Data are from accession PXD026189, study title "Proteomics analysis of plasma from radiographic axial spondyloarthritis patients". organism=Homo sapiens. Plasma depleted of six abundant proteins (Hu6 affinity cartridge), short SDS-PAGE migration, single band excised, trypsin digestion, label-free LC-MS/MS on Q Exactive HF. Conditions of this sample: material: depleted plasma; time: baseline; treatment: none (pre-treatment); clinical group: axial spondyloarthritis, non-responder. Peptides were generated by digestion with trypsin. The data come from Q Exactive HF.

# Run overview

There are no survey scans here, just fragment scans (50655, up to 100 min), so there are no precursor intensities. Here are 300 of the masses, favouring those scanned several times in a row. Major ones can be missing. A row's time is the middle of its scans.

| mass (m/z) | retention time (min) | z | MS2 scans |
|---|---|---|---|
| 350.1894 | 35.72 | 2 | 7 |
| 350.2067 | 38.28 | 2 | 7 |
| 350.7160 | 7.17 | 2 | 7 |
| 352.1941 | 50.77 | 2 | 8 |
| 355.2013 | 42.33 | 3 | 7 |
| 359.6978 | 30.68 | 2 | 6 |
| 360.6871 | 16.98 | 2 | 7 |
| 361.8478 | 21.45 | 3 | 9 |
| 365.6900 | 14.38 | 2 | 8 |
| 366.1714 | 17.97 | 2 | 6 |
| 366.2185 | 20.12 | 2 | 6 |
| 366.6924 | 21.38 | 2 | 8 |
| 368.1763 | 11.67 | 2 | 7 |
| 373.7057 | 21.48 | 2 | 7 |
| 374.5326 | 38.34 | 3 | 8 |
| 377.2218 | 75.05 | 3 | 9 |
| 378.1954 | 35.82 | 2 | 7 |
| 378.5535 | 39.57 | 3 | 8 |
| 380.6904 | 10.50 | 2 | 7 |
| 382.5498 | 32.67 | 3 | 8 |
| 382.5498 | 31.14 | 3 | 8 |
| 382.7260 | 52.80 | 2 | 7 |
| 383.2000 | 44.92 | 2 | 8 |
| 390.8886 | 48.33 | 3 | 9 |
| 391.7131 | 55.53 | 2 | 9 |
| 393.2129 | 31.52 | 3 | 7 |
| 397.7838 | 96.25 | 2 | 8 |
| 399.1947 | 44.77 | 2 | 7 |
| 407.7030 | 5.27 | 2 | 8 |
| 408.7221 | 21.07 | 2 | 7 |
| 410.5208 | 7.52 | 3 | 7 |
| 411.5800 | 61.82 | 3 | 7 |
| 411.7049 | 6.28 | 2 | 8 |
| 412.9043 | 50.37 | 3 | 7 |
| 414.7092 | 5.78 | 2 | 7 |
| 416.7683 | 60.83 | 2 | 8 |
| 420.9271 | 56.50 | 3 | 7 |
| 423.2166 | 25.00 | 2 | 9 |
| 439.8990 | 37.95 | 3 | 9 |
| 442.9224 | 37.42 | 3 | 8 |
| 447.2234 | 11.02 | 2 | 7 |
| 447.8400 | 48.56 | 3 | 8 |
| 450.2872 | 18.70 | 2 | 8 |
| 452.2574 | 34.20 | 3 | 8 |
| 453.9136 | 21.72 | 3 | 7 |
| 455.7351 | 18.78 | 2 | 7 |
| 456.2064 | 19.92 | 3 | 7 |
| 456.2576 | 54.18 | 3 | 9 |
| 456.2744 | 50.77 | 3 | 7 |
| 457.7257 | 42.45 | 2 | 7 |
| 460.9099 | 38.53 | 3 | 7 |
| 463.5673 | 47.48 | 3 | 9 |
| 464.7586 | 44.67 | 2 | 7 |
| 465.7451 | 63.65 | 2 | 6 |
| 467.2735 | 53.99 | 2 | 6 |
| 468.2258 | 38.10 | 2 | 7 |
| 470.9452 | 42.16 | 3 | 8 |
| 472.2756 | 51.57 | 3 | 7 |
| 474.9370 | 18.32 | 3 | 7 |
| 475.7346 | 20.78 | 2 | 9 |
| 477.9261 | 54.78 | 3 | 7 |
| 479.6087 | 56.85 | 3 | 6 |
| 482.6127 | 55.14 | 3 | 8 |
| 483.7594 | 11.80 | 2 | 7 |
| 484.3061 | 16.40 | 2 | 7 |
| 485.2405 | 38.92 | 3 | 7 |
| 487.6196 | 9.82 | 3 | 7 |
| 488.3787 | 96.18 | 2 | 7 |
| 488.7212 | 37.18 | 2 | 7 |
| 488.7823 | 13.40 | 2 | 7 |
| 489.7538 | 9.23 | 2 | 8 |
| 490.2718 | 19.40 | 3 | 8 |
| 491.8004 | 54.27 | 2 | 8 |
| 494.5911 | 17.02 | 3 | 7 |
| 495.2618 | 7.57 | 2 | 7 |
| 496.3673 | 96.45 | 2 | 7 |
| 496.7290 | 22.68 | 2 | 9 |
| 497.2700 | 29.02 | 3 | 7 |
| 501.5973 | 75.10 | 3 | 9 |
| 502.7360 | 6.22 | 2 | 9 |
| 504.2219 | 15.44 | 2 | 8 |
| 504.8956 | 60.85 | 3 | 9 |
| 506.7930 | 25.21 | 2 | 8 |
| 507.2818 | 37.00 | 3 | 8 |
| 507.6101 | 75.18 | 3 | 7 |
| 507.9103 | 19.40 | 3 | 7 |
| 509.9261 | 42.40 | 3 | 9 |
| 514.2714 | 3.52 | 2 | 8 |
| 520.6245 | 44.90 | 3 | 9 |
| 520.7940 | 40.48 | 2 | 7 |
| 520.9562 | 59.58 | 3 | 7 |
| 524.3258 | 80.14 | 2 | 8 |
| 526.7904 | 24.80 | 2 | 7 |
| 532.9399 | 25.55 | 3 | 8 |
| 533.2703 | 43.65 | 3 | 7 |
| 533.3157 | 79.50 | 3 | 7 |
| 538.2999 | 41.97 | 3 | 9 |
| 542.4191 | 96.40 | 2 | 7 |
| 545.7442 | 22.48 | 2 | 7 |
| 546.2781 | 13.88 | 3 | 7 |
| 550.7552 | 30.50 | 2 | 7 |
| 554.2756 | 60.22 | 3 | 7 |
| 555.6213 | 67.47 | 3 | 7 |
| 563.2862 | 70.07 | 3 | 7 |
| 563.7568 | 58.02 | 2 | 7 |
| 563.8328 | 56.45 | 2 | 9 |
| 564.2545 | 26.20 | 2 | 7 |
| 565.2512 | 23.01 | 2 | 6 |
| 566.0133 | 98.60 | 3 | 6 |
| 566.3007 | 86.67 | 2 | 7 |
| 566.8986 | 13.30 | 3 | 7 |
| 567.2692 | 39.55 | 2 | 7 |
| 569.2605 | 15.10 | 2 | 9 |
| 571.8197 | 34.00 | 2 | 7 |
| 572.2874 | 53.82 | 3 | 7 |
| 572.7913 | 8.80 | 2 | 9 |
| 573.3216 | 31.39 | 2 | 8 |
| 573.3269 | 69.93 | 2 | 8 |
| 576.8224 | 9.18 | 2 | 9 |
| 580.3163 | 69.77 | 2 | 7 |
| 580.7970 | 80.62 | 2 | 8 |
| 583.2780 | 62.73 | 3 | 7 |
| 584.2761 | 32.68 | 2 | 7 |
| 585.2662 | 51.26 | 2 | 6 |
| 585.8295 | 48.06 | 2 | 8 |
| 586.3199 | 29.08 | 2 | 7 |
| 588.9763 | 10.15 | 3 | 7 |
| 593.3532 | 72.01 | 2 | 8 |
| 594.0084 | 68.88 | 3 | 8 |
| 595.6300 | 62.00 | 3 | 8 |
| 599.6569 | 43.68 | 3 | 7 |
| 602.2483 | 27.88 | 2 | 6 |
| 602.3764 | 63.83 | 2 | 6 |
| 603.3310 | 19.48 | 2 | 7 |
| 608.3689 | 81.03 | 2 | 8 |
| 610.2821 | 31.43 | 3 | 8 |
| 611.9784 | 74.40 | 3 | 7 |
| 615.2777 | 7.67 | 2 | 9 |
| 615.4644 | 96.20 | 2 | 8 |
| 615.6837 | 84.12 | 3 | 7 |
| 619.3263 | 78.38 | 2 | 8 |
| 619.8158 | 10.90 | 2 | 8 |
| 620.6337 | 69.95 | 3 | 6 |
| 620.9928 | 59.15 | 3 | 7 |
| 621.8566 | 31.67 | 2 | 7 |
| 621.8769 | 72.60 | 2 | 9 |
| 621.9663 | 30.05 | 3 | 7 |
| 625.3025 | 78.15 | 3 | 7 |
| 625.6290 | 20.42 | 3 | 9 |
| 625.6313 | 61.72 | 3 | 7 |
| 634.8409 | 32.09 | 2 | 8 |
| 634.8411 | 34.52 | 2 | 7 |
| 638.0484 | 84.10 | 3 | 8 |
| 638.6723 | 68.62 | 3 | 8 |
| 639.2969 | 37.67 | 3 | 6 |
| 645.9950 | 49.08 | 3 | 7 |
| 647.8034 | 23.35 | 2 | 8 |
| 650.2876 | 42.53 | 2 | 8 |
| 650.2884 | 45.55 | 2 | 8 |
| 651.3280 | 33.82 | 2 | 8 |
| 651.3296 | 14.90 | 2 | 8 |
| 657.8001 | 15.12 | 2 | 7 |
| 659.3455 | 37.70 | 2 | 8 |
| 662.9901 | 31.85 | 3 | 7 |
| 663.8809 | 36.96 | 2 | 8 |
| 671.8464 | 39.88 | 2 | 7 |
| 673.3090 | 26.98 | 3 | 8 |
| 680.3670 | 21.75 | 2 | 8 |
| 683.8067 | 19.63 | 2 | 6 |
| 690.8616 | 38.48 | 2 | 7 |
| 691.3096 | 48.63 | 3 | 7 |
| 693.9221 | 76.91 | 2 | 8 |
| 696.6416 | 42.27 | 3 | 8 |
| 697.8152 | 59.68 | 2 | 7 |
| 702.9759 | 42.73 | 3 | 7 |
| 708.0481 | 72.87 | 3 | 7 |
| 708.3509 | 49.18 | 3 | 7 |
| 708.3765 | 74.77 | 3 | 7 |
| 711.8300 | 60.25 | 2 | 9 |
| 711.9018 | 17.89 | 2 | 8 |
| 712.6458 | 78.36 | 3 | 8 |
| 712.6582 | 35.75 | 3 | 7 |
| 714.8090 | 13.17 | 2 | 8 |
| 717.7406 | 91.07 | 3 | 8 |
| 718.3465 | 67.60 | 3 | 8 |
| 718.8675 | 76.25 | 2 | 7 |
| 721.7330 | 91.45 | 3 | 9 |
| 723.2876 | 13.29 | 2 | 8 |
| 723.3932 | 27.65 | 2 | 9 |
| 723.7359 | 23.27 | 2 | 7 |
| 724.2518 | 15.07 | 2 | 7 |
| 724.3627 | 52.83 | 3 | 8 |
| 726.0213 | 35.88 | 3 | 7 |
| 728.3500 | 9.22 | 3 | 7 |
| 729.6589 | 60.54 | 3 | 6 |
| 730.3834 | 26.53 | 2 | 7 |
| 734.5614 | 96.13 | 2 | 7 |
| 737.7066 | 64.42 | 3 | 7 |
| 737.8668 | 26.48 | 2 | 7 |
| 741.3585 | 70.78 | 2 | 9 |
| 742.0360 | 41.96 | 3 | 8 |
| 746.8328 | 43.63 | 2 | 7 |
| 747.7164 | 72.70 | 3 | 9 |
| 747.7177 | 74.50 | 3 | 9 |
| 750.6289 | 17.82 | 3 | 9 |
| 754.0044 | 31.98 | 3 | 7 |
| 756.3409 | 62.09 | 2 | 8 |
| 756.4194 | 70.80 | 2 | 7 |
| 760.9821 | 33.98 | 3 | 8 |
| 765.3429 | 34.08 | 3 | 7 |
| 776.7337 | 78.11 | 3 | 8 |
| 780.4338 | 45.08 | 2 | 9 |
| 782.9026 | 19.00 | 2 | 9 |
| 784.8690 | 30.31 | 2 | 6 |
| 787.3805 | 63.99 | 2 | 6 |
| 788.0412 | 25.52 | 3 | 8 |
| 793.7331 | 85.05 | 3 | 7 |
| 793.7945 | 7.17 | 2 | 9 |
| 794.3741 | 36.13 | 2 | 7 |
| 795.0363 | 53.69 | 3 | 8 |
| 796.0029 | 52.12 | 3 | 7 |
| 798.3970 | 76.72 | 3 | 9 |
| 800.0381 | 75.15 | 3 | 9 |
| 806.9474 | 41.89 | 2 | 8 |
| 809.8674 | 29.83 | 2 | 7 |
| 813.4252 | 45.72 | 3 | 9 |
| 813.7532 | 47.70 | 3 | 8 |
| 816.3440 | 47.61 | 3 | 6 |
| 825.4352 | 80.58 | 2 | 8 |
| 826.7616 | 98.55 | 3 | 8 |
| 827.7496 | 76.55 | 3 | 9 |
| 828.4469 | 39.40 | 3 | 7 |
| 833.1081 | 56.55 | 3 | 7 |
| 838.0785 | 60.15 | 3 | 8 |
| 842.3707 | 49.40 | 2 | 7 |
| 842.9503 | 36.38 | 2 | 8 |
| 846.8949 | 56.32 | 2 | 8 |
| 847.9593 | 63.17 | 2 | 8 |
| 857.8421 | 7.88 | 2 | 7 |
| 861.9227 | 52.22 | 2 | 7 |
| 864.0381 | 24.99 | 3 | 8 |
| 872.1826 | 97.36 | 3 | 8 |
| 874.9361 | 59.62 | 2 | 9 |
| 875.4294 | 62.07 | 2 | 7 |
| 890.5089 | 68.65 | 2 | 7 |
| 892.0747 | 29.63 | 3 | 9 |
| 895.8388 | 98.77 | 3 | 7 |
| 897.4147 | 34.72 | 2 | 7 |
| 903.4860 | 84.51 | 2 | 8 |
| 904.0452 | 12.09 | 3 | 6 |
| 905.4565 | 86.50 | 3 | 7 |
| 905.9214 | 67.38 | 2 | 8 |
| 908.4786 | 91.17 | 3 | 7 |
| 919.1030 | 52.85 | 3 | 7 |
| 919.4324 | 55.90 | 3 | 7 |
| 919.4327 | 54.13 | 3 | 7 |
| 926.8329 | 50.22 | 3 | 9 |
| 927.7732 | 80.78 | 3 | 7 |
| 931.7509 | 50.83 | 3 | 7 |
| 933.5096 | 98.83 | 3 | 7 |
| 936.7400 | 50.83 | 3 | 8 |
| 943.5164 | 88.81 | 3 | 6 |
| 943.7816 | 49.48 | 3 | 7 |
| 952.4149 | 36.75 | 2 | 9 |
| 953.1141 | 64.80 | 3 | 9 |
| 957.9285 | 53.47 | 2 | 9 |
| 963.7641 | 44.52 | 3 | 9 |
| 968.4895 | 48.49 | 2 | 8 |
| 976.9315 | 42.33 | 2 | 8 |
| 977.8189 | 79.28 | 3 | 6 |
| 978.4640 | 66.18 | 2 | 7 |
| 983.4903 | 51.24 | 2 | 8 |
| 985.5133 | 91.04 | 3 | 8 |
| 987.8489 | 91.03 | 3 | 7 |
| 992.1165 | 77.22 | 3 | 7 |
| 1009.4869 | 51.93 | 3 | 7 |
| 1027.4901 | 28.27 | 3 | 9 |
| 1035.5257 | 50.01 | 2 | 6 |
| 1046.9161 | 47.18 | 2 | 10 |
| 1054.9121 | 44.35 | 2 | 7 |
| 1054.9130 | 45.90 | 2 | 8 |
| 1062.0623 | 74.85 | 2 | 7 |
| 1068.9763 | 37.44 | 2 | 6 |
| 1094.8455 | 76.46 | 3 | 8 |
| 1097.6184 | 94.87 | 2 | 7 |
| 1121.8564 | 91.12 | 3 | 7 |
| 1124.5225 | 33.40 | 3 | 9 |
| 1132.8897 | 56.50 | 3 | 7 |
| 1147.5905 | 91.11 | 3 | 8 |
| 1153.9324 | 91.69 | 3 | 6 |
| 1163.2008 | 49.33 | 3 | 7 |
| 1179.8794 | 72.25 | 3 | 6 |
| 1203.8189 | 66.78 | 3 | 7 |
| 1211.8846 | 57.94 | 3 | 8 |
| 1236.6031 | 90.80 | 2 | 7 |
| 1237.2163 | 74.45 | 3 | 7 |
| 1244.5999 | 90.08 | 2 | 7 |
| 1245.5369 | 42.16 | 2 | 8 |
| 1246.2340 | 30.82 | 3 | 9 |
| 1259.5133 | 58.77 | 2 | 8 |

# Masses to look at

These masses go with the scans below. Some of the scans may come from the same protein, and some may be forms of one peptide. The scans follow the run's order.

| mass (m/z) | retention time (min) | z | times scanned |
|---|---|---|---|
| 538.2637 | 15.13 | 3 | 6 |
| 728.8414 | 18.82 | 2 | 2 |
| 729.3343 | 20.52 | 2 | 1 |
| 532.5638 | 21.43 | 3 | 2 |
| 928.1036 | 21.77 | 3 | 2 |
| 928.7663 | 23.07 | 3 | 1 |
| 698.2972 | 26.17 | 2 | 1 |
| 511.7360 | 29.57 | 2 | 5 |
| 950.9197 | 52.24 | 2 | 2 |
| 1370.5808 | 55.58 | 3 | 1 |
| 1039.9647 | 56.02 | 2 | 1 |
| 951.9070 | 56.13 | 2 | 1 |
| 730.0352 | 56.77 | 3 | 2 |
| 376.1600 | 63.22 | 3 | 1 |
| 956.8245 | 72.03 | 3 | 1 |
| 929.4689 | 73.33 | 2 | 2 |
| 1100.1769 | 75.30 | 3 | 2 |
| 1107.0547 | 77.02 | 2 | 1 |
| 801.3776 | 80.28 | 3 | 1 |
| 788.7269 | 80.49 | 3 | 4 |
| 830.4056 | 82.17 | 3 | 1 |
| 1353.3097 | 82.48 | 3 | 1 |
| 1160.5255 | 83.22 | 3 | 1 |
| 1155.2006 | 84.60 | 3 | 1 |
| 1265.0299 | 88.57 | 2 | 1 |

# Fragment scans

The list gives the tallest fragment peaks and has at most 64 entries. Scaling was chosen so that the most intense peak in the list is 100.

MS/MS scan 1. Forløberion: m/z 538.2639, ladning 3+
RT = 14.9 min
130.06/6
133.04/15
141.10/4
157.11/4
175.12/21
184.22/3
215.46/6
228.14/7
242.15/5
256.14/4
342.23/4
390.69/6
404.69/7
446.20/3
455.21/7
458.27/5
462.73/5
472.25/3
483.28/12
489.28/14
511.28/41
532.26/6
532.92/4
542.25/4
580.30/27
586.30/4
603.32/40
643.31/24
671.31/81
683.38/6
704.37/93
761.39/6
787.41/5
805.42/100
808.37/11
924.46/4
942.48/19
Peak annotations: [(133.04, "imm(C(cam))"), (157.11, "y1-18"), (175.12, "y1"), (228.14, "b2"), (256.14, "b4^2"), (404.69, "b6^2"), (446.20, "b7-18^2"), (455.21, "b7^2"), (462.73, "y8-18^2"), (472.25, "y4-17"), (483.28, "a4"), (489.28, "y4"), (511.28, "b4"), (532.26, "parent-18^3"), (603.32, "y5"), (643.31, "a5"), (671.31, "b5"), (704.37, "y6"), (787.41, "y7-18"), (805.42, "y7"), (808.37, "b6"), (924.46, "y8-18"), (942.48, "y8")]
Leading candidate: RAPWC[Carbamidomethyl]HTTNSQVR
Reliability: 99%

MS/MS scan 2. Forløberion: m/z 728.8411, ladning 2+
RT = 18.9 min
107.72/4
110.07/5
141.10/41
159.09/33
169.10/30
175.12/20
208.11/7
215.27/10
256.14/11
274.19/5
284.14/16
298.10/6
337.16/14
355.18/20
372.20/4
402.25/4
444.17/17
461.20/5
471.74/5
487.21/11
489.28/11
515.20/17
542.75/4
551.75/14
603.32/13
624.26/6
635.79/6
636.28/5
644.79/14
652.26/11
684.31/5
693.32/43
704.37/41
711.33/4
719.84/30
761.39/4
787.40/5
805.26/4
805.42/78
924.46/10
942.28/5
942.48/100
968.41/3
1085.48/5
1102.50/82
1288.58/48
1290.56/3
Against scan 1, this peptide measures about 156.10 Da lighter. The peaks in common include that scan's y1, y4, y5, y6, y7 and y8. Shifted by that mass: that scan's b4 to 355.18 (b3 here), b5 to 515.20 (b4 here), b6 to 652.26 (b5 here).
Peak annotations: [(110.07, "imm(H)"), (141.10, "a2"), (159.09, "imm(W)"), (169.10, "b2"), (175.12, "y1"), (256.14, "int PW-28"), (274.19, "y2"), (284.14, "int PW"), (298.10, "int C[Carbamidomethyl]H"), (337.16, "b3-18"), (355.18, "b3"), (402.25, "y3"), (444.17, "int PWC[Carbamidomethyl]"), (471.74, "y8^2"), (487.21, "a4"), (489.28, "y4"), (515.20, "b4"), (542.75, "y9-18^2"), (551.75, "y9^2"), (603.32, "y5"), (635.79, "y10-18^2"), (636.28, "y10-17^2"), (644.79, "y10^2"), (652.26, "b5"), (684.31, "y11-18^2"), (693.32, "y11^2"), (704.37, "y6"), (719.84, "parent-18^2"), (787.40, "y7-18"), (805.42, "y7"), (924.46, "y8-18"), (942.48, "y8"), (968.41, "b8"), (1085.48, "y9-17"), (1102.50, "y9"), (1288.58, "y10")]
Leading candidate: APWC[Carbamidomethyl]HTTNSQVR
Reliability: 99%

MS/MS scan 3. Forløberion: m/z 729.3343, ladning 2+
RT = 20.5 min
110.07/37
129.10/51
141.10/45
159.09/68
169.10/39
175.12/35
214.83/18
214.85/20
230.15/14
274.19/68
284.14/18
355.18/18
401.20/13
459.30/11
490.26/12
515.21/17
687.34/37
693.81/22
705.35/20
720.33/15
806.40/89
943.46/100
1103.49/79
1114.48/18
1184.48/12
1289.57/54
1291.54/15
Relative to scan 2, this peptide measures about 0.99 Da heavier. Shared peaks include scan 2's b2, b3, b4, y1 and y2. Shifted by that mass: that scan's y4 to 490.26, y6 to 705.35, y7 to 806.40, y8 to 943.46, y9 to 1103.49.
Peak annotations: [(110.07, "imm(H)"), (141.10, "a2"), (159.09, "imm(W)"), (169.10, "b2"), (175.12, "y1"), (274.19, "y2"), (284.14, "int PW"), (355.18, "b3"), (490.26, "y4"), (515.21, "b4"), (687.34, "y6-18"), (693.81, "y11^2"), (705.35, "y6"), (720.33, "parent-18^2"), (806.40, "y7"), (943.46, "y8"), (1103.49, "y9"), (1184.48, "b10"), (1289.57, "y10")]
Leading candidate: APWC[Carbamidomethyl]HTTNSQ[Deamidated]VR
Reliability: 98%

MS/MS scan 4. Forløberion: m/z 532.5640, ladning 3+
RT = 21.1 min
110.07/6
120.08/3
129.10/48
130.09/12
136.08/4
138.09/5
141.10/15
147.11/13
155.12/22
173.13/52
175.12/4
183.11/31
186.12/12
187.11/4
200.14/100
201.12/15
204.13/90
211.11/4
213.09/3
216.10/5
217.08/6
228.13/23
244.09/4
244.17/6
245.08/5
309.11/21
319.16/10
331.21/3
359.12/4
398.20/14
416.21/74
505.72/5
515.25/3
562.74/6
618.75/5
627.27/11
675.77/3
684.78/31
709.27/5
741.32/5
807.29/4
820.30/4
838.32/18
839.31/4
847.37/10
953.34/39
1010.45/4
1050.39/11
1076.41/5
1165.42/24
Peak annotations: [(129.10, "y1-18"), (130.09, "y1-17"), (136.08, "imm(Y)"), (147.11, "y1"), (186.12, "y2-18"), (187.11, "y2-17"), (200.14, "a2"), (204.13, "y2"), (211.11, "b2-17"), (213.09, "int N[Deamidated]P"), (216.10, "int EN-28"), (217.08, "int DE-28"), (228.13, "b2"), (244.09, "int EN"), (245.08, "int DE"), (319.16, "y3"), (359.12, "int DEN"), (398.20, "y4-18"), (416.21, "y4"), (505.72, "y8^2"), (562.74, "y9^2"), (618.75, "y10-17^2"), (627.27, "y10^2"), (675.77, "y11-18^2"), (684.78, "y11^2"), (741.32, "y12^2"), (847.37, "y7"), (1010.45, "y8")]
Leading candidate: NLDENYC[Carbamidomethyl]RN[Deamidated]PDGK
Reliability: 99%

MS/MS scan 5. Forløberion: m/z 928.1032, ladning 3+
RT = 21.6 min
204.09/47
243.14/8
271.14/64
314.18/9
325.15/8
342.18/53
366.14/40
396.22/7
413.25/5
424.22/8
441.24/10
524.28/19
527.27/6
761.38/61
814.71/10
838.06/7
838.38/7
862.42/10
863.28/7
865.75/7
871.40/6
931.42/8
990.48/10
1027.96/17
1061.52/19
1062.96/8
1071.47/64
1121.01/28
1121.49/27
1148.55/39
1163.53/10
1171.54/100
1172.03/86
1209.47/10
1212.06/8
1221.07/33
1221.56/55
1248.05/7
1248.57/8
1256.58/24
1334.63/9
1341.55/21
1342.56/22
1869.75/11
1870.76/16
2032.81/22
Peak annotations: [(243.14, "a3"), (271.14, "b3"), (314.18, "a4"), (325.15, "b4-17"), (342.18, "b4"), (424.22, "b5-17"), (441.24, "b5"), (524.28, "b6-18"), (527.27, "y4"), (761.38, "y6"), (838.06, "y22^3"), (862.42, "y7"), (871.40, "y14-18^2"), (990.48, "y8"), (1027.96, "y17^2"), (1061.52, "y9"), (1062.96, "y18-17^2"), (1071.47, "y18^2"), (1121.01, "y19^2"), (1148.55, "y10"), (1171.54, "y20^2"), (1212.06, "y21-18^2"), (1221.07, "y21^2"), (1248.05, "y22-17^2"), (1256.58, "y22^2"), (1334.63, "y11")]
Leading candidate: GNVAVTVSGHTC[Carbamidomethyl]QHWSAQTPHTHNR
Reliability: 99%

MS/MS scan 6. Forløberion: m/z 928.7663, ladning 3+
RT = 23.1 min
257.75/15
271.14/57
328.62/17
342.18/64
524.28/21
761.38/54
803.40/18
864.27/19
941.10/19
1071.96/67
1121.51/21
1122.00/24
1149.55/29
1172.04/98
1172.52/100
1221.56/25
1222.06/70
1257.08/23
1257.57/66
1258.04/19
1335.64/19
Peak annotations: [(271.14, "b3"), (342.18, "b4"), (524.28, "b6-18"), (761.38, "y6"), (1071.96, "y18^2"), (1121.51, "y19^2"), (1149.55, "y10"), (1172.04, "y20^2"), (1221.56, "y21^2"), (1222.06, "y21^2+i"), (1257.08, "y22^2"), (1335.64, "y11")]
Leading candidate: GNVAVTVSGHTC[Carbamidomethyl]QHWSAQ[Deamidated]TPHTHNR selected as M+1
Reliability: 85%

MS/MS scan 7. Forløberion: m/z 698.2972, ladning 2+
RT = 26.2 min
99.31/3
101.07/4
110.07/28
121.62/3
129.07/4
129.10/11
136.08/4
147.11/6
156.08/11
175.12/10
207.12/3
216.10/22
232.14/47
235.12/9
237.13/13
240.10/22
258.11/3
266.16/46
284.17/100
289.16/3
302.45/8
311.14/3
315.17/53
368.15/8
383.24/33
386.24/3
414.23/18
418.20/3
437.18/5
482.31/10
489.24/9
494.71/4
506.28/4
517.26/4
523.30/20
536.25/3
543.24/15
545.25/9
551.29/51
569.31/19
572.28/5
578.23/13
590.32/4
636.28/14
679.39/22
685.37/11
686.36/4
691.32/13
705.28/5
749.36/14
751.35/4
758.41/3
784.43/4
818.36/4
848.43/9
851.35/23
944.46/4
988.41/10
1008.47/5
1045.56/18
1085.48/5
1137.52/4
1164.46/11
Peak annotations: [(101.07, "imm(Q)"), (175.12, "y1"), (240.10, "b2-18"), (258.11, "b2"), (289.16, "y2"), (418.20, "y3"), (489.24, "y4"), (572.28, "y5-64"), (636.28, "y5"), (685.37, "y6-64"), (749.36, "y6"), (784.43, "y7-64"), (848.43, "y7"), (944.46, "y8-64"), (1008.47, "y8"), (1137.52, "y9")]
Leading candidate: EQQ[Deamidated]C[Carbamidomethyl]VIM[Oxidation]AENR selected as M+1
Reliability: 65%
Competing matches: EQ[Deamidated]Q[Deamidated]C[Carbamidomethyl]VIM[Oxidation]AENR (25%)
A deamidated peptide is hard to tell from a heavier isotope of the unmodified one.

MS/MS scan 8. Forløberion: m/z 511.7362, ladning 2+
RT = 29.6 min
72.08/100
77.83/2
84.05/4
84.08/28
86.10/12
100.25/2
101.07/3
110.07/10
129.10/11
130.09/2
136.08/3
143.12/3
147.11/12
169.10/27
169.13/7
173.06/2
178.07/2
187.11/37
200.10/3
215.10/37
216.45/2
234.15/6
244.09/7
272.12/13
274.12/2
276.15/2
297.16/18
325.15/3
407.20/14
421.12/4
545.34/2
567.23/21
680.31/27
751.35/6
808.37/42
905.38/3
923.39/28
Peak annotations: [(72.08, "imm(V)"), (84.05, "imm(E-18)"), (84.08, "imm(K-17)"), (86.10, "imm(L/I)"), (129.10, "y1-18"), (130.09, "y1-17"), (147.11, "y1"), (173.06, "int DG"), (187.11, "a2"), (215.10, "b2"), (244.09, "int DGA"), (272.12, "b3"), (274.12, "int LC[Carbamidomethyl]"), (276.15, "y2"), (325.15, "b4-18"), (407.20, "y3"), (421.12, "int C[Carbamidomethyl]ME"), (567.23, "y4"), (680.31, "y5"), (751.35, "y6"), (808.37, "y7"), (905.38, "y8-18"), (923.39, "y8")]
Leading candidate: VDGALC[Carbamidomethyl]MEK
Reliability: 99%

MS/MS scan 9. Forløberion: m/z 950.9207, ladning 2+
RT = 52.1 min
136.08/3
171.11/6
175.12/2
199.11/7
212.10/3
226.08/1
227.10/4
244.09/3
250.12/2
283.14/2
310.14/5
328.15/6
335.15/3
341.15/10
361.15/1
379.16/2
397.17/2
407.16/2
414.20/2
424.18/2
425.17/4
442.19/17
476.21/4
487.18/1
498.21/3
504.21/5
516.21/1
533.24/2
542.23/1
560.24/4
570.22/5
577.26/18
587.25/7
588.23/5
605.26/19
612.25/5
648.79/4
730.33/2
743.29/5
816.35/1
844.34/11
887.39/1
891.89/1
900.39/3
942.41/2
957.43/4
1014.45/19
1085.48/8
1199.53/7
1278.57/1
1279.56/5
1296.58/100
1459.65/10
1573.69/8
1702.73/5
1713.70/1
Peak annotations: [(136.08, "imm(Y)"), (171.11, "a2"), (175.12, "y1"), (199.11, "b2"), (212.10, "int PN"), (226.08, "int EN-18"), (227.10, "int PE"), (244.09, "int EN"), (283.14, "int PNA"), (310.14, "b3-18"), (328.15, "b3"), (335.15, "y2"), (341.15, "int PEN"), (407.16, "int ENY"), (414.20, "a4"), (424.18, "b4-18"), (425.17, "b4-17"), (442.19, "b4"), (498.21, "y3"), (504.21, "int PENY"), (577.26, "a5"), (587.25, "b5-18"), (588.23, "b5-17"), (605.26, "b5"), (612.25, "y4"), (648.79, "y11^2"), (730.33, "y12^2"), (743.29, "y5"), (816.35, "b7"), (844.34, "y6"), (887.39, "b8"), (891.89, "y15-17^2"), (900.39, "y15^2"), (942.41, "parent-17^2"), (957.43, "y7"), (1014.45, "y8"), (1085.48, "y9"), (1199.53, "y10"), (1278.57, "y11-18"), (1279.56, "y11-17"), (1296.58, "y11"), (1459.65, "y12"), (1573.69, "y13"), (1702.73, "y14")]
Leading candidate: TPENYPNAGLTMNYC[Carbamidomethyl]R
Reliability: 99%

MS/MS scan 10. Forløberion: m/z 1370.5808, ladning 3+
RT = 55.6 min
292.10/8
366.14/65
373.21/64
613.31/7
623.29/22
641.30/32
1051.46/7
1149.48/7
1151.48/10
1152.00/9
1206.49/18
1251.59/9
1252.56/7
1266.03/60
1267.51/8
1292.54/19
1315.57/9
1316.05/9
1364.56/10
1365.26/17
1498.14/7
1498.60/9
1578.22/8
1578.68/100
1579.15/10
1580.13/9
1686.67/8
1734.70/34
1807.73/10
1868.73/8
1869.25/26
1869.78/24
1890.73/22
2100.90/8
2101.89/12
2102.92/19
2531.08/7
Peak annotations: [(373.21, "y3"), (613.31, "a6"), (623.29, "b6-18"), (641.30, "b6"), (1151.48, "b20^2"), (1266.03, "b22^2"), (1364.56, "parent-17^3"), (1578.68, "y13"), (1734.70, "y29^2"), (1807.73, "y15"), (1868.73, "b32^2"), (2531.08, "b22")]
Leading candidate: FSPATHPSEGLEENYC[Carbamidomethyl]RNPDNDPQGPWC[Carbamidomethyl]YTTDPEK selected as M+1
Reliability: 60%

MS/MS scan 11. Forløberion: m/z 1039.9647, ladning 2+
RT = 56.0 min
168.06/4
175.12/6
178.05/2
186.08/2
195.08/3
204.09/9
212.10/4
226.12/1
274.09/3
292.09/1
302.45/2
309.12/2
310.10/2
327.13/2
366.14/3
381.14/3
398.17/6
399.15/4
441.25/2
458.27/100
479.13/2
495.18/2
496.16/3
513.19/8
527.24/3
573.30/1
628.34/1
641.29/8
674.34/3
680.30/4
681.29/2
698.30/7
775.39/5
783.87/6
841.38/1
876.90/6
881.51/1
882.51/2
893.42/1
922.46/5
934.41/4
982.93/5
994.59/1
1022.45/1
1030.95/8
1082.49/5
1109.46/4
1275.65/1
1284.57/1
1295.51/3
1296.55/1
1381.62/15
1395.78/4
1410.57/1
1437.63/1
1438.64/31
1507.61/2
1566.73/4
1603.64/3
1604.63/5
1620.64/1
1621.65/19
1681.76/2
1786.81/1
Peak annotations: [(175.12, "y1"), (195.08, "b2-17"), (212.10, "b2"), (309.12, "b3-18"), (310.10, "b3-17"), (327.13, "b3"), (381.14, "b4-17"), (398.17, "b4"), (399.15, "int PDAD"), (441.25, "y4-17"), (458.27, "y4"), (495.18, "b5-18"), (496.16, "b5-17"), (513.19, "b5"), (527.24, "int PDADK"), (573.30, "y5"), (641.29, "b6"), (674.34, "y6"), (680.30, "b7-18"), (681.29, "b7-17"), (698.30, "b7"), (775.39, "y7"), (783.87, "y13^2"), (841.38, "y14^2"), (876.90, "y15^2"), (922.46, "y8"), (934.41, "y16^2"), (982.93, "y17^2"), (1030.95, "parent-18^2"), (1082.49, "y9"), (1284.57, "y10"), (1381.62, "y11"), (1438.64, "y12"), (1566.73, "y13"), (1603.64, "b14-18"), (1604.63, "b14-17"), (1621.65, "b14"), (1681.76, "y14")]
Leading candidate: NPDADKGPW[Oxidation]C[Carbamidomethyl]FTTDPSVR
Reliability: 75%

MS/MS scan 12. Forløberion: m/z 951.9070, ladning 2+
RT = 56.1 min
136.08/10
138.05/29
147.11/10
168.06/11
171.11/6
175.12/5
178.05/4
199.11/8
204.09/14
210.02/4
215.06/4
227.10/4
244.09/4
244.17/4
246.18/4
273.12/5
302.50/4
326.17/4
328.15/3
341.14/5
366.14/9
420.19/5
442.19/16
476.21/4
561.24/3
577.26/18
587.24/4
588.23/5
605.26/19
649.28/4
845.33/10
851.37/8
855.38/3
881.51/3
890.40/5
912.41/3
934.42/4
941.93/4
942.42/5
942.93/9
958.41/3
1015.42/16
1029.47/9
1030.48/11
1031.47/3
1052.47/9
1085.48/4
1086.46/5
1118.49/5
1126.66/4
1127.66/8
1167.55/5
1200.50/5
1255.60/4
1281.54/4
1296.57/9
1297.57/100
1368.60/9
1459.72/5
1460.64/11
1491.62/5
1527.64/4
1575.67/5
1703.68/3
Peak annotations: [(136.08, "imm(Y)"), (171.11, "a2"), (175.12, "y1"), (199.11, "b2"), (227.10, "int PE"), (244.09, "int EN"), (328.15, "b3"), (341.14, "int PEN"), (442.19, "b4"), (577.26, "a5"), (587.24, "b5-18"), (588.23, "b5-17"), (605.26, "b5"), (649.28, "y11^2"), (845.33, "y6"), (942.42, "parent-18^2"), (958.41, "y7"), (1015.42, "y8"), (1086.46, "y9"), (1200.50, "y10"), (1297.57, "y11"), (1460.64, "y12"), (1703.68, "y14")]
Leading candidate: TPENYPNAGLTMN[Deamidated]YC[Carbamidomethyl]R selected as M+1
Reliability: 90%

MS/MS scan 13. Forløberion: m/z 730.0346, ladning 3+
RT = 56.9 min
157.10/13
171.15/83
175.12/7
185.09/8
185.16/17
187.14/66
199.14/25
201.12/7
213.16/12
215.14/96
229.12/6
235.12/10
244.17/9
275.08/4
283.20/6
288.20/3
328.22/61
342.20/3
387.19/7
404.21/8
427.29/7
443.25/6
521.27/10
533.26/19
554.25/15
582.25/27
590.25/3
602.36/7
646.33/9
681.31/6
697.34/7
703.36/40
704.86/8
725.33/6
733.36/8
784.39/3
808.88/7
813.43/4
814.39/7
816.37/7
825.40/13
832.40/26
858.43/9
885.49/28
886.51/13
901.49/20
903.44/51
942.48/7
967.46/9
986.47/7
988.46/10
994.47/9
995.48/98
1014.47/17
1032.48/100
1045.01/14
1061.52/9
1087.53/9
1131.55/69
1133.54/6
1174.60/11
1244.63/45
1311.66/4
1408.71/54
Peak annotations: [(171.15, "a2"), (175.12, "y1"), (199.14, "b2"), (275.08, "int GGC[Carbamidomethyl]"), (288.20, "y2"), (443.25, "y7^2"), (602.36, "y5"), (704.86, "y11^2"), (858.43, "y14^2"), (885.49, "y7"), (986.47, "y17-18^2"), (995.48, "y17^2"), (1045.01, "y18^2"), (1174.60, "y9"), (1311.66, "y10"), (1408.71, "y11")]
Leading candidate: VVGGC[Carbamidomethyl]VAHPHSW[Oxidation]PWQVSLR
Reliability: 60%
Competing matches: VVGGC[Carbamidomethyl]VAHPHSWPW[Oxidation]QVSLR (15%)
Same sequence; the site is what is uncertain.

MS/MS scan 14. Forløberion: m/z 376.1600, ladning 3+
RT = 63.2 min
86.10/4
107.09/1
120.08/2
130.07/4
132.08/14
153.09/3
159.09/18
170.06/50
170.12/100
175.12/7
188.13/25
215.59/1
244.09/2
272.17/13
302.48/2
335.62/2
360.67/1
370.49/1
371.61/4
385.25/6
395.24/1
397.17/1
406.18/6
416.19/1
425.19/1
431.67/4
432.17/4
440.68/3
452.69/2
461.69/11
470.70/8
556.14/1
Peak annotations: [(86.10, "imm(L/I)"), (159.09, "imm(W)"), (175.12, "y1"), (272.17, "y2"), (370.49, "parent-17^3"), (385.25, "y3"), (397.17, "y6-18^2"), (406.18, "y6^2"), (461.69, "y7-18^2"), (470.70, "y7^2"), (556.14, "int ELC[Carbamidomethyl]D[Cation:Ca]")]
Leading candidate: WELC[Carbamidomethyl]DIPR plus a calcium ion in place of two protons (+37.947 Da), site not determined
Reliability: 90%

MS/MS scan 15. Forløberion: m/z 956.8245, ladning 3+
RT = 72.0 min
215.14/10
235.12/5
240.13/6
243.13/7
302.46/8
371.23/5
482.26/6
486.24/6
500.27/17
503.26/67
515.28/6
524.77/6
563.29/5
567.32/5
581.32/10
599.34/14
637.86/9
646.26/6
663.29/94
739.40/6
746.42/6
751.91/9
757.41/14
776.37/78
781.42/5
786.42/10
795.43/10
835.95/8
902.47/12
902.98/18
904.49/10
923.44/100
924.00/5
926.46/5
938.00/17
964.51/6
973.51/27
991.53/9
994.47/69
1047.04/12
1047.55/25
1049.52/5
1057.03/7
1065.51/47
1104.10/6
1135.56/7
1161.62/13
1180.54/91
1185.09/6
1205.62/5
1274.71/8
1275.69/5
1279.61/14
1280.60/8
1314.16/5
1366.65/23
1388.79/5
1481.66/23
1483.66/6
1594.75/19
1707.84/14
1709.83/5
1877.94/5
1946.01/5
Peak annotations: [(215.14, "a2"), (235.12, "int PH"), (243.13, "b2"), (371.23, "b3"), (482.26, "b4-18"), (486.24, "y5-17"), (500.27, "b4"), (503.26, "y5"), (524.77, "b10^2"), (581.32, "b11^2"), (599.34, "b5"), (637.86, "b12^2"), (646.26, "y6-17"), (663.29, "y6"), (739.40, "b7-18"), (751.91, "b14^2"), (757.41, "b7"), (776.37, "y7"), (786.42, "b15-18^2"), (795.43, "b15^2"), (835.95, "b16-18^2"), (902.47, "b17^2"), (902.98, "b17^2+i"), (923.44, "y8"), (938.00, "b18^2"), (964.51, "b19-18^2"), (973.51, "b19^2"), (991.53, "b9"), (994.47, "y9"), (1047.04, "b20^2"), (1047.55, "b20^2+i"), (1065.51, "y10"), (1135.56, "y22^2"), (1161.62, "b11"), (1180.54, "y11"), (1185.09, "y23^2"), (1274.71, "b12"), (1279.61, "y12"), (1366.65, "y13"), (1481.66, "y14"), (1594.75, "y15"), (1707.84, "y16"), (1877.94, "y18"), (1946.01, "b19")]
Leading candidate: LEKEVGTPHGIILDSVDAAFIC[Carbamidomethyl]PGSSR
Reliability: 99%

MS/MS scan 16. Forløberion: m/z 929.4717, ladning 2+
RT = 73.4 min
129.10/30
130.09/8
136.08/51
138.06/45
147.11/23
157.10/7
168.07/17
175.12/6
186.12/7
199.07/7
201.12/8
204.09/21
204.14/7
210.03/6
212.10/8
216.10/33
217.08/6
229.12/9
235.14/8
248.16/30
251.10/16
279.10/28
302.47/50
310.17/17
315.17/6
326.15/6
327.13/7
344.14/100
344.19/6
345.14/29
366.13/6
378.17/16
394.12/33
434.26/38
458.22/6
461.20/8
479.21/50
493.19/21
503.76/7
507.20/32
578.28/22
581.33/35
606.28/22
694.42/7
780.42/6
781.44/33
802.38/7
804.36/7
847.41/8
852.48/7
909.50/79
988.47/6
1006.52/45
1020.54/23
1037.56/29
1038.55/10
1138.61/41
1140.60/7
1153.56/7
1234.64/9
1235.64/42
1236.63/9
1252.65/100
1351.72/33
Peak annotations: [(129.10, "y1-18"), (130.09, "y1-17"), (136.08, "imm(Y)"), (147.11, "y1"), (201.12, "a2"), (216.10, "int NT"), (229.12, "b2"), (248.16, "y2"), (251.10, "int DY-28"), (279.10, "int DY"), (315.17, "int VNT"), (344.14, "b3"), (378.17, "int DYV"), (394.12, "int DDY"), (434.26, "y4"), (479.21, "a4"), (493.19, "int DDYV"), (507.20, "b4"), (578.28, "a5"), (581.33, "y5"), (606.28, "b5"), (781.44, "y7"), (852.48, "y8"), (909.50, "y9"), (1020.54, "y10-17"), (1037.56, "y10"), (1138.61, "y11"), (1234.64, "y12-18"), (1252.65, "y12"), (1351.72, "y13")]
Leading candidate: LDDYVNTQGASLFSVTK
Reliability: 90%

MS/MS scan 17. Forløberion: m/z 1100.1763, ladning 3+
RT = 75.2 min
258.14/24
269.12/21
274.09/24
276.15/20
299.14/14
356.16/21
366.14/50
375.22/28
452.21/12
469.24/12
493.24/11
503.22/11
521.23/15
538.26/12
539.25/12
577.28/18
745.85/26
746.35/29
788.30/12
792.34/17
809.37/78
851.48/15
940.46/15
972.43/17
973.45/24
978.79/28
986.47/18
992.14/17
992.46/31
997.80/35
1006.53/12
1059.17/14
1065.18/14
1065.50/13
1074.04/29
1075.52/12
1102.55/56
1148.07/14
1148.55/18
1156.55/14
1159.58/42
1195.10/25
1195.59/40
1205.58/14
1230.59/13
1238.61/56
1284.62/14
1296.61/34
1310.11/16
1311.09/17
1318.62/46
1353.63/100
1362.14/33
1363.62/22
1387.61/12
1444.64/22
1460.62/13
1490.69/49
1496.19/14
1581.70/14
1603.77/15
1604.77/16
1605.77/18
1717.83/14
Peak annotations: [(258.14, "b3"), (276.15, "y2"), (375.22, "y3"), (452.21, "b5-17"), (469.24, "b5"), (538.26, "b6-18"), (539.25, "b6-17"), (577.28, "y5"), (1363.62, "y24-17^2"), (1387.61, "y11"), (1444.64, "y12"), (1581.70, "y13"), (1717.83, "b17")]
Leading candidate: SLGPNSC[Carbamidomethyl]SANGP[Oxidation]GLYLIHGPNLYC[Carbamidomethyl]YSDVEK
Reliability: 25%

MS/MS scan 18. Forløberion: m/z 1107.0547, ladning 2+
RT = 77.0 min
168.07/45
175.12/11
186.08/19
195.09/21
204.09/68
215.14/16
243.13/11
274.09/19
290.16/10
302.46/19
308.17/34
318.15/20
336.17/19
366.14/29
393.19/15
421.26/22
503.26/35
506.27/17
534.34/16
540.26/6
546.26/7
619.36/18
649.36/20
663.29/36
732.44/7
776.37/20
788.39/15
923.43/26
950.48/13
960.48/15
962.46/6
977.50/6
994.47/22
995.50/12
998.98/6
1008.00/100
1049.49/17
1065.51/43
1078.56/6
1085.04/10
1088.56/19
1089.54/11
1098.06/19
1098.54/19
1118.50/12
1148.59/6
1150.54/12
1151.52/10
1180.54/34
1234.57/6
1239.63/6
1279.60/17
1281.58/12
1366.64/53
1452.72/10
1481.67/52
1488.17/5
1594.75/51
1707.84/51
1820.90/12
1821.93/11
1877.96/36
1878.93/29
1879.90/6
Against scan 15, the neutral mass is about 655.36 Da lighter. The peaks in common include scan 15's y10, y11, y12, y13, y14, y15, y16 and y18. Moved by the same mass: scan 15's b9 to 336.17 (b3 here), b11 to 506.27 (b5 here), b12 to 619.36 (b6 here).
Peak annotations: [(175.12, "y1"), (195.09, "int HG"), (308.17, "a3"), (318.15, "b3-18"), (336.17, "b3"), (393.19, "b4"), (421.26, "int HGII"), (503.26, "y5"), (506.27, "b5"), (619.36, "b6"), (663.29, "y6"), (732.44, "b7"), (776.37, "y7"), (923.43, "y8"), (994.47, "y9"), (1008.00, "y19^2"), (1065.51, "y10"), (1098.54, "parent-17^2"), (1148.59, "b11"), (1180.54, "y11"), (1279.60, "y12"), (1366.64, "y13"), (1481.67, "y14"), (1594.75, "y15"), (1707.84, "y16"), (1820.90, "y17"), (1877.96, "y18")]
Leading candidate: TPHGIILDSVDAAFIC[Carbamidomethyl]PGSSR
Reliability: 99%

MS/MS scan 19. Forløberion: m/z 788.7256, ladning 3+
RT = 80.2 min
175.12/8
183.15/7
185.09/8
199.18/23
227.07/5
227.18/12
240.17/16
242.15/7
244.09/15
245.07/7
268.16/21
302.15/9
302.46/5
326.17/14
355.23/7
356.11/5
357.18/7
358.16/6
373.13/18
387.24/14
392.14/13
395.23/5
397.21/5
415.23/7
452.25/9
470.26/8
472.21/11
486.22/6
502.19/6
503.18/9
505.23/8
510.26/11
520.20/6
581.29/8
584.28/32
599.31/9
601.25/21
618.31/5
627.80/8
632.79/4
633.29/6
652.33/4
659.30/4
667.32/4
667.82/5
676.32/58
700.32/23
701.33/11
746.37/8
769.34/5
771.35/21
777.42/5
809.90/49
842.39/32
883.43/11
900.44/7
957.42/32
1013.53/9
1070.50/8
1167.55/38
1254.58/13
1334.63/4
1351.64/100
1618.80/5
Peak annotations: [(175.12, "y1"), (185.09, "int PS"), (199.18, "a2"), (227.07, "int DE-18"), (227.18, "b2"), (242.15, "int LQ"), (244.09, "int QD"), (245.07, "int DE"), (268.16, "int PGI"), (302.15, "int FPG"), (326.17, "int PLD"), (355.23, "b3"), (357.18, "int LQD"), (373.13, "int QDE"), (392.14, "int DEF"), (395.23, "int IPSP"), (397.21, "int PLDA"), (415.23, "int FPGI"), (452.25, "b4-18"), (470.26, "b4"), (472.21, "y3"), (486.22, "int LQDE"), (510.26, "int PSPLD"), (520.20, "int QDEF"), (581.29, "b5-18"), (584.28, "y10^2"), (599.31, "b5"), (601.25, "y4"), (627.80, "y11^2"), (667.32, "y12-18^2"), (667.82, "y12-17^2"), (676.32, "y12^2"), (700.32, "y5"), (746.37, "b6"), (771.35, "y6"), (809.90, "y15^2"), (842.39, "y7"), (883.43, "y16^2"), (900.44, "b8"), (957.42, "y8"), (1013.53, "b9"), (1070.50, "y9"), (1167.55, "y10"), (1254.58, "y11"), (1334.63, "y12-17"), (1351.64, "y12"), (1618.80, "y15")]
Leading candidate: LLQDEFPGIPSPLDAAVEC[Carbamidomethyl]HR
Reliability: 99%

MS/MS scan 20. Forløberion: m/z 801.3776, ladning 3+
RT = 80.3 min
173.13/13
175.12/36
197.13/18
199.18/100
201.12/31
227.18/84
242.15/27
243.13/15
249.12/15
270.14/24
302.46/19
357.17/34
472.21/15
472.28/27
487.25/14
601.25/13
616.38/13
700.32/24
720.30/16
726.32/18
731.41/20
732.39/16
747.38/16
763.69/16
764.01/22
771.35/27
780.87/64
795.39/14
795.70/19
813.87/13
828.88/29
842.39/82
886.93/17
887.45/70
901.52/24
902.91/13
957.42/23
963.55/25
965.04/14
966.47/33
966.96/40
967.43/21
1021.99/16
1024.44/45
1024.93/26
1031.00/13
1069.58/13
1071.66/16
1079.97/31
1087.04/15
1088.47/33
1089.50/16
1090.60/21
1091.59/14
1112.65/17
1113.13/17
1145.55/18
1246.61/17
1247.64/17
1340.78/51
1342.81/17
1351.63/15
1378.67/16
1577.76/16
Against scan 19, this peptide measures about 37.96 Da heavier. The peaks in common include that scan's y1, y3, y4, y5, y6, y7, y8 and y12.
Peak annotations: [(175.12, "y1"), (199.18, "a2"), (227.18, "b2"), (242.15, "int AAV"), (357.17, "int DAAV"), (472.21, "y3"), (601.25, "y4"), (700.32, "y5"), (771.35, "y6"), (795.39, "parent-18^3"), (795.70, "parent-17^3"), (842.39, "y7"), (957.42, "y8"), (1024.44, "y18^2"), (1079.97, "y19-17^2"), (1088.47, "y19^2"), (1351.63, "y12")]
Leading candidate: LLQDEFPGIPSPLDAAVEC[Carbamidomethyl]HR, carrying a potassium ion in place of a proton (+37.956 Da) at an undetermined site
Reliability: 90%

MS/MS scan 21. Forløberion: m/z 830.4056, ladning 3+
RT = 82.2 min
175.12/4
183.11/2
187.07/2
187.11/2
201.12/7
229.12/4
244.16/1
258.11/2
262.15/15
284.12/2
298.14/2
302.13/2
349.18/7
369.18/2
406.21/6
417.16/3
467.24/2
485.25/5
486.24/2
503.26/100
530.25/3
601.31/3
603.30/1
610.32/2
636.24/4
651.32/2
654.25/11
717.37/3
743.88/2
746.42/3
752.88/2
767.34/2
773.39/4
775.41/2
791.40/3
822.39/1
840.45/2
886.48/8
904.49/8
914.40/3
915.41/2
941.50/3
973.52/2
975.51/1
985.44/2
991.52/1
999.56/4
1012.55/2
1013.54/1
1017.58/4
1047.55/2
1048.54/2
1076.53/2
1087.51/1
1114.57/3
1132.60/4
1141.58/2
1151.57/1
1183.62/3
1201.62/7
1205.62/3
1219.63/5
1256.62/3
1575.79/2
Peak annotations: [(175.12, "y1"), (187.07, "int DA"), (187.11, "int SV"), (201.12, "a2"), (229.12, "b2"), (258.11, "int DAA"), (262.15, "y2"), (284.12, "int DSV-18"), (302.13, "int DSV"), (349.18, "y3"), (369.18, "b4-18"), (406.21, "y4"), (417.16, "int DSVD"), (485.25, "y5-18"), (503.26, "y5"), (601.31, "b12-18^2"), (610.32, "b12^2"), (636.24, "y6-18"), (654.25, "y6"), (717.37, "b14^2"), (743.88, "b15-18^2"), (752.88, "b15^2"), (767.34, "y7"), (773.39, "b8-18"), (791.40, "b8"), (886.48, "b9-18"), (904.49, "b9"), (914.40, "y8"), (985.44, "y9"), (999.56, "b10-18"), (1017.58, "b10"), (1132.60, "b11"), (1201.62, "b12-18"), (1219.63, "b12"), (1575.79, "b16")]
Leading candidate: EVGTPHGIILDSVDAAFIC[Trioxidation]PGSSR
Reliability: 90%

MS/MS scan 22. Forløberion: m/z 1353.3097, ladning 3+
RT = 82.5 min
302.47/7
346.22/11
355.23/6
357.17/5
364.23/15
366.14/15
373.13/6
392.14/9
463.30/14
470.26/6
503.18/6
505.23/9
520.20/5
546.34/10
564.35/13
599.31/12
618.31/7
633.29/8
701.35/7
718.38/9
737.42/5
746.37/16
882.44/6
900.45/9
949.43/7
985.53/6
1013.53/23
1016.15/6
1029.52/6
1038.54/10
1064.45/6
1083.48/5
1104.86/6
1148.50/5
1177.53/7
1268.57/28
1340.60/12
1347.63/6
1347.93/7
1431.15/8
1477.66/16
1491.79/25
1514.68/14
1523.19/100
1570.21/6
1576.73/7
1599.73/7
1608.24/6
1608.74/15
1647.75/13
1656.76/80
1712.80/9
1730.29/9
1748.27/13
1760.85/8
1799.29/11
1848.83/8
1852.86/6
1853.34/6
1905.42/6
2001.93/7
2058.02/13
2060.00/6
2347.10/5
Against scan 19, the neutral mass is about 1693.75 Da heavier. The peaks in common include that scan's b3, b4, b5, b6, b8 and b9. Shifted by that mass, divided by the ion's charge: that scan's y10^2 to 1431.15 (y25^2 here), y12^2 to 1523.19 (y27^2 here), y15^2 to 1656.76 (y30^2 here), y16^2 to 1730.29 (y31^2 here).
Peak annotations: [(355.23, "b3"), (357.17, "int LQD"), (373.13, "int QDE"), (392.14, "int DEF"), (470.26, "b4"), (520.20, "int QDEF"), (599.31, "b5"), (718.38, "a6"), (746.37, "b6"), (882.44, "y7"), (900.45, "b8"), (985.53, "a9"), (1013.53, "b9"), (1038.54, "y9"), (1083.48, "y18^2"), (1268.57, "y22^2"), (1347.63, "parent-17^3"), (1431.15, "y25^2"), (1514.68, "y27-17^2"), (1523.19, "y27^2"), (1599.73, "y29-17^2"), (1608.24, "y29^2"), (1608.74, "y29^2+i"), (1647.75, "y30-18^2"), (1656.76, "y30^2"), (1712.80, "y15"), (1730.29, "y31^2")]
Leading candidate: LLQDEFPGIPSPLDAAVEC[Carbamidomethyl]HRGEC[Carbamidomethyl]QAEGVLFFQGDR
Reliability: 90%

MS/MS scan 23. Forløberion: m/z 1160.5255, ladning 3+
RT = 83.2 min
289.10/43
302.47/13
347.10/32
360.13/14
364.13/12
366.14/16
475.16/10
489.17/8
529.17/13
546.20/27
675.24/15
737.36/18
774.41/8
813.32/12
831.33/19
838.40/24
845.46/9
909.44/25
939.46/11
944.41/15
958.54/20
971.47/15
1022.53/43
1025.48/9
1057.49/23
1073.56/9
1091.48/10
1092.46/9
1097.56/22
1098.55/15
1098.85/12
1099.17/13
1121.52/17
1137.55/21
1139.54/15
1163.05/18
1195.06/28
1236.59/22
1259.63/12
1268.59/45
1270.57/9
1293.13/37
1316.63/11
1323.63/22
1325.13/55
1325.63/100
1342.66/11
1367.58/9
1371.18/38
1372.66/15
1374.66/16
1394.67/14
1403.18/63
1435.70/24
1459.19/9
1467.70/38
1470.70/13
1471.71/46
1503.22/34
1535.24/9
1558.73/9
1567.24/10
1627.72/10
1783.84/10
Peak annotations: [(289.10, "int C[Carbamidomethyl]Q"), (347.10, "b3"), (360.13, "int C[Carbamidomethyl]QA"), (475.16, "b4"), (489.17, "int EC[Carbamidomethyl]QA"), (529.17, "b5-17"), (546.20, "b5"), (675.24, "b6"), (737.36, "y6"), (774.41, "y7-64"), (813.32, "b8-18"), (831.33, "b8"), (838.40, "y7"), (909.44, "y8"), (944.41, "b9"), (971.47, "y15^2"), (1022.53, "y9"), (1057.49, "y17^2"), (1073.56, "y10-64"), (1091.48, "b10"), (1121.52, "y18^2"), (1137.55, "y10"), (1163.05, "y19-64^2"), (1195.06, "y19^2"), (1236.59, "y20-64^2"), (1259.63, "y11-64"), (1268.59, "y20^2"), (1293.13, "y21-64^2"), (1323.63, "y11"), (1325.13, "y21^2"), (1325.63, "y21^2+i"), (1342.66, "y22-64^2"), (1371.18, "y23-64^2"), (1374.66, "y22^2"), (1394.67, "y23-17^2"), (1403.18, "y23^2"), (1435.70, "y24-64^2"), (1459.19, "y24-17^2"), (1467.70, "y24^2"), (1470.70, "y12"), (1503.22, "y25^2"), (1535.24, "y26-64^2"), (1558.73, "y26-17^2"), (1567.24, "y26^2")]
Leading candidate: GEC[Carbamidomethyl]QAEGVLFFQGDREWFWDLATGTM[Oxidation]KER
Reliability: 99%

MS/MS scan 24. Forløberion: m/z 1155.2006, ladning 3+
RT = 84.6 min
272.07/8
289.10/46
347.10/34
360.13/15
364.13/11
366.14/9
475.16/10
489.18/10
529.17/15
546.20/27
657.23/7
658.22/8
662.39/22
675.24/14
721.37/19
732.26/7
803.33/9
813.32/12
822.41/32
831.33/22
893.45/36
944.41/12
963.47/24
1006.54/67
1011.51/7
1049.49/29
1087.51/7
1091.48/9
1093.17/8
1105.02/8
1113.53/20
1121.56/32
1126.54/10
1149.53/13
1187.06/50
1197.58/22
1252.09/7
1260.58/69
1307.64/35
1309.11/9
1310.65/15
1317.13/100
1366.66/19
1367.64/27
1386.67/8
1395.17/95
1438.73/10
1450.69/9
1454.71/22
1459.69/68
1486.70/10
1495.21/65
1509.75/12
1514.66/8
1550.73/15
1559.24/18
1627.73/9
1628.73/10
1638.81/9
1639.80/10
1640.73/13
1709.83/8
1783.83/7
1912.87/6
Relative to scan 23, the neutral mass is about 15.97 Da lighter. Recurring here: scan 23's b3, b4, b5, b6, b8, b9 and b10. Shifted by that mass: scan 23's y7 to 822.41, y8 to 893.45, y9 to 1006.54, y10 to 1121.56, y11 to 1307.64.
Peak annotations: [(289.10, "int C[Carbamidomethyl]Q"), (347.10, "b3"), (360.13, "int C[Carbamidomethyl]QA"), (475.16, "b4"), (489.18, "int EC[Carbamidomethyl]QA"), (529.17, "b5-17"), (546.20, "b5"), (657.23, "b6-18"), (658.22, "b6-17"), (675.24, "b6"), (721.37, "y6"), (732.26, "b7"), (803.33, "a8"), (813.32, "b8-18"), (822.41, "y7"), (831.33, "b8"), (893.45, "y8"), (944.41, "b9"), (963.47, "y15^2"), (1006.54, "y9"), (1049.49, "y17^2"), (1091.48, "b10"), (1093.17, "y27^3"), (1105.02, "y18-17^2"), (1113.53, "y18^2"), (1121.56, "y10"), (1149.53, "parent-17^3"), (1187.06, "y19^2"), (1252.09, "y20-17^2"), (1260.58, "y20^2"), (1307.64, "y11"), (1317.13, "y21^2"), (1366.66, "y22^2"), (1386.67, "y23-17^2"), (1395.17, "y23^2"), (1450.69, "y24-18^2"), (1454.71, "y12"), (1459.69, "y24^2"), (1486.70, "y25-17^2"), (1495.21, "y25^2"), (1550.73, "y26-17^2"), (1559.24, "y26^2")]
Leading candidate: GEC[Carbamidomethyl]QAEGVLFFQGDREWFWDLATGTMKER
Reliability: 99%

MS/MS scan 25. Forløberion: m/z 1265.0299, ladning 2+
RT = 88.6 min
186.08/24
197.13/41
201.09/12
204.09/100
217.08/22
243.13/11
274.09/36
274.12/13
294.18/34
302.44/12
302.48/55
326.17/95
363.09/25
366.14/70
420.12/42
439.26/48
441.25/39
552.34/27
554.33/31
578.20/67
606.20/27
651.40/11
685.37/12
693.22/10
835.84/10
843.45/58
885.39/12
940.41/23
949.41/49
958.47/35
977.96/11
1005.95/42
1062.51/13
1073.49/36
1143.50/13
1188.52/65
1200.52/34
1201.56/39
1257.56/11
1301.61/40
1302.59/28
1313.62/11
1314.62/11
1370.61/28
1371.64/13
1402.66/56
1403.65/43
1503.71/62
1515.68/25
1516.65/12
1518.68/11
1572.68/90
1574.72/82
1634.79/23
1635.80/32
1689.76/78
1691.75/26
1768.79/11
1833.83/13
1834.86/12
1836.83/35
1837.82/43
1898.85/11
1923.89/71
Peak annotations: [(294.18, "y2"), (363.09, "b3"), (420.12, "b4"), (441.25, "y3"), (554.33, "y4"), (578.20, "a5"), (606.20, "b5"), (685.37, "y5"), (693.22, "b6"), (843.45, "y7"), (958.47, "y8"), (1073.49, "y9"), (1188.52, "y10"), (1301.61, "y11"), (1402.66, "y12"), (1503.71, "y13"), (1574.72, "y14"), (1689.76, "y15"), (1836.83, "y16"), (1837.82, "y16+i"), (1923.89, "y17")]
Leading candidate: C[Carbamidomethyl]SDGWSFDATTLDDN[Deamidated]GTMLFFK
Reliability: 99%

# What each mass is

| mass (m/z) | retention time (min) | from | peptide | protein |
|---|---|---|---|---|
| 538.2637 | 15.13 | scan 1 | RAPWC[Carbamidomethyl]HTTNSQVR | PLG |
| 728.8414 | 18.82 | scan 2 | APWC[Carbamidomethyl]HTTNSQVR | PLG |
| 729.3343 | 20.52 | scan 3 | APWC[Carbamidomethyl]HTTNSQ[Deamidated]VR | PLG |
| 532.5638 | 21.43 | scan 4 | NLDENYC[Carbamidomethyl]RN[Deamidated]PDGK | PLG |
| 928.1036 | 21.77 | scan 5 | GNVAVTVSGHTC[Carbamidomethyl]QHWSAQTPHTHNR | PLG |
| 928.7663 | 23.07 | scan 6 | GNVAVTVSGHTC[Carbamidomethyl]QHWSAQ[Deamidated]TPHTHNR selected as M+1 | PLG |
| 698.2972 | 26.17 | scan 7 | EQQ[Deamidated]C[Carbamidomethyl]VIM[Oxidation]AENR selected as M+1 (uncertain) | PLG (or a close relative) |
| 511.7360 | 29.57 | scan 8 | VDGALC[Carbamidomethyl]MEK | HPX |
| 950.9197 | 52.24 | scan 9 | TPENYPNAGLTMNYC[Carbamidomethyl]R | PLG |
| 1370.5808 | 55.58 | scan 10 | FSPATHPSEGLEENYC[Carbamidomethyl]RNPDNDPQGPWC[Carbamidomethyl]YTTDPEK selected as M+1 (uncertain) | PLG, if the peptide is right |
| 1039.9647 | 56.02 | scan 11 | NPDADKGPW[Oxidation]C[Carbamidomethyl]FTTDPSVR (uncertain) | PLG, if the peptide is right |
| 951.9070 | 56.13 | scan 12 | TPENYPNAGLTMN[Deamidated]YC[Carbamidomethyl]R selected as M+1 | PLG |
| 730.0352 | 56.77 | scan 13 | VVGGC[Carbamidomethyl]VAHPHSW[Oxidation]PWQVSLR (uncertain) | PLG, if the peptide is right |
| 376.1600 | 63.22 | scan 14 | WELC[Carbamidomethyl]DIPR plus a calcium ion in place of two protons (+37.947 Da), site not determined | PLG |
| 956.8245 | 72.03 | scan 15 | LEKEVGTPHGIILDSVDAAFIC[Carbamidomethyl]PGSSR | HPX |
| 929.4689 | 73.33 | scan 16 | LDDYVNTQGASLFSVTK | PLG |
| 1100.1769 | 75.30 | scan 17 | SLGPNSC[Carbamidomethyl]SANGP[Oxidation]GLYLIHGPNLYC[Carbamidomethyl]YSDVEK (only a guess) | HPX, if the peptide is right |
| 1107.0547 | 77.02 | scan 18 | TPHGIILDSVDAAFIC[Carbamidomethyl]PGSSR | HPX |
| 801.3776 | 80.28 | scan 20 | LLQDEFPGIPSPLDAAVEC[Carbamidomethyl]HR with a potassium ion in place of a proton (+37.956 Da); the site is not settled | HPX |
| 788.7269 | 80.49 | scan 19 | LLQDEFPGIPSPLDAAVEC[Carbamidomethyl]HR | HPX |
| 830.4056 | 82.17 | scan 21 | EVGTPHGIILDSVDAAFIC[Trioxidation]PGSSR | HPX |
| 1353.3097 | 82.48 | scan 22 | LLQDEFPGIPSPLDAAVEC[Carbamidomethyl]HRGEC[Carbamidomethyl]QAEGVLFFQGDR | HPX |
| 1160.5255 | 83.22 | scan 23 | GEC[Carbamidomethyl]QAEGVLFFQGDREWFWDLATGTM[Oxidation]KER | HPX |
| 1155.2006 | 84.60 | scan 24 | GEC[Carbamidomethyl]QAEGVLFFQGDREWFWDLATGTMKER | HPX |
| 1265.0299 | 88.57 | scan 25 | C[Carbamidomethyl]SDGWSFDATTLDDN[Deamidated]GTMLFFK | HPX |

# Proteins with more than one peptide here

- Scans 1, 2, 3, 4, 5, 6, 7, 9, 12, 14 and 16: 8 peptides of Plasminogen (PLG, P00747). These scans cover residues 22-38, 70-80, 254-261, 285-309, 318-343 and 412-427 of its 810 residues. 1 of the peptides could also come from a close relative. Scans 10, 11 and 13 may belong here too.
- Scans 8, 15, 18, 19, 20, 21, 22, 23, 24 and 25: 8 peptides of Hemopexin (HPX, P02790). These scans cover residues 50-71, 131-180, 345-371 and 403-411 of its 462 residues. Scan 17 may belong here too.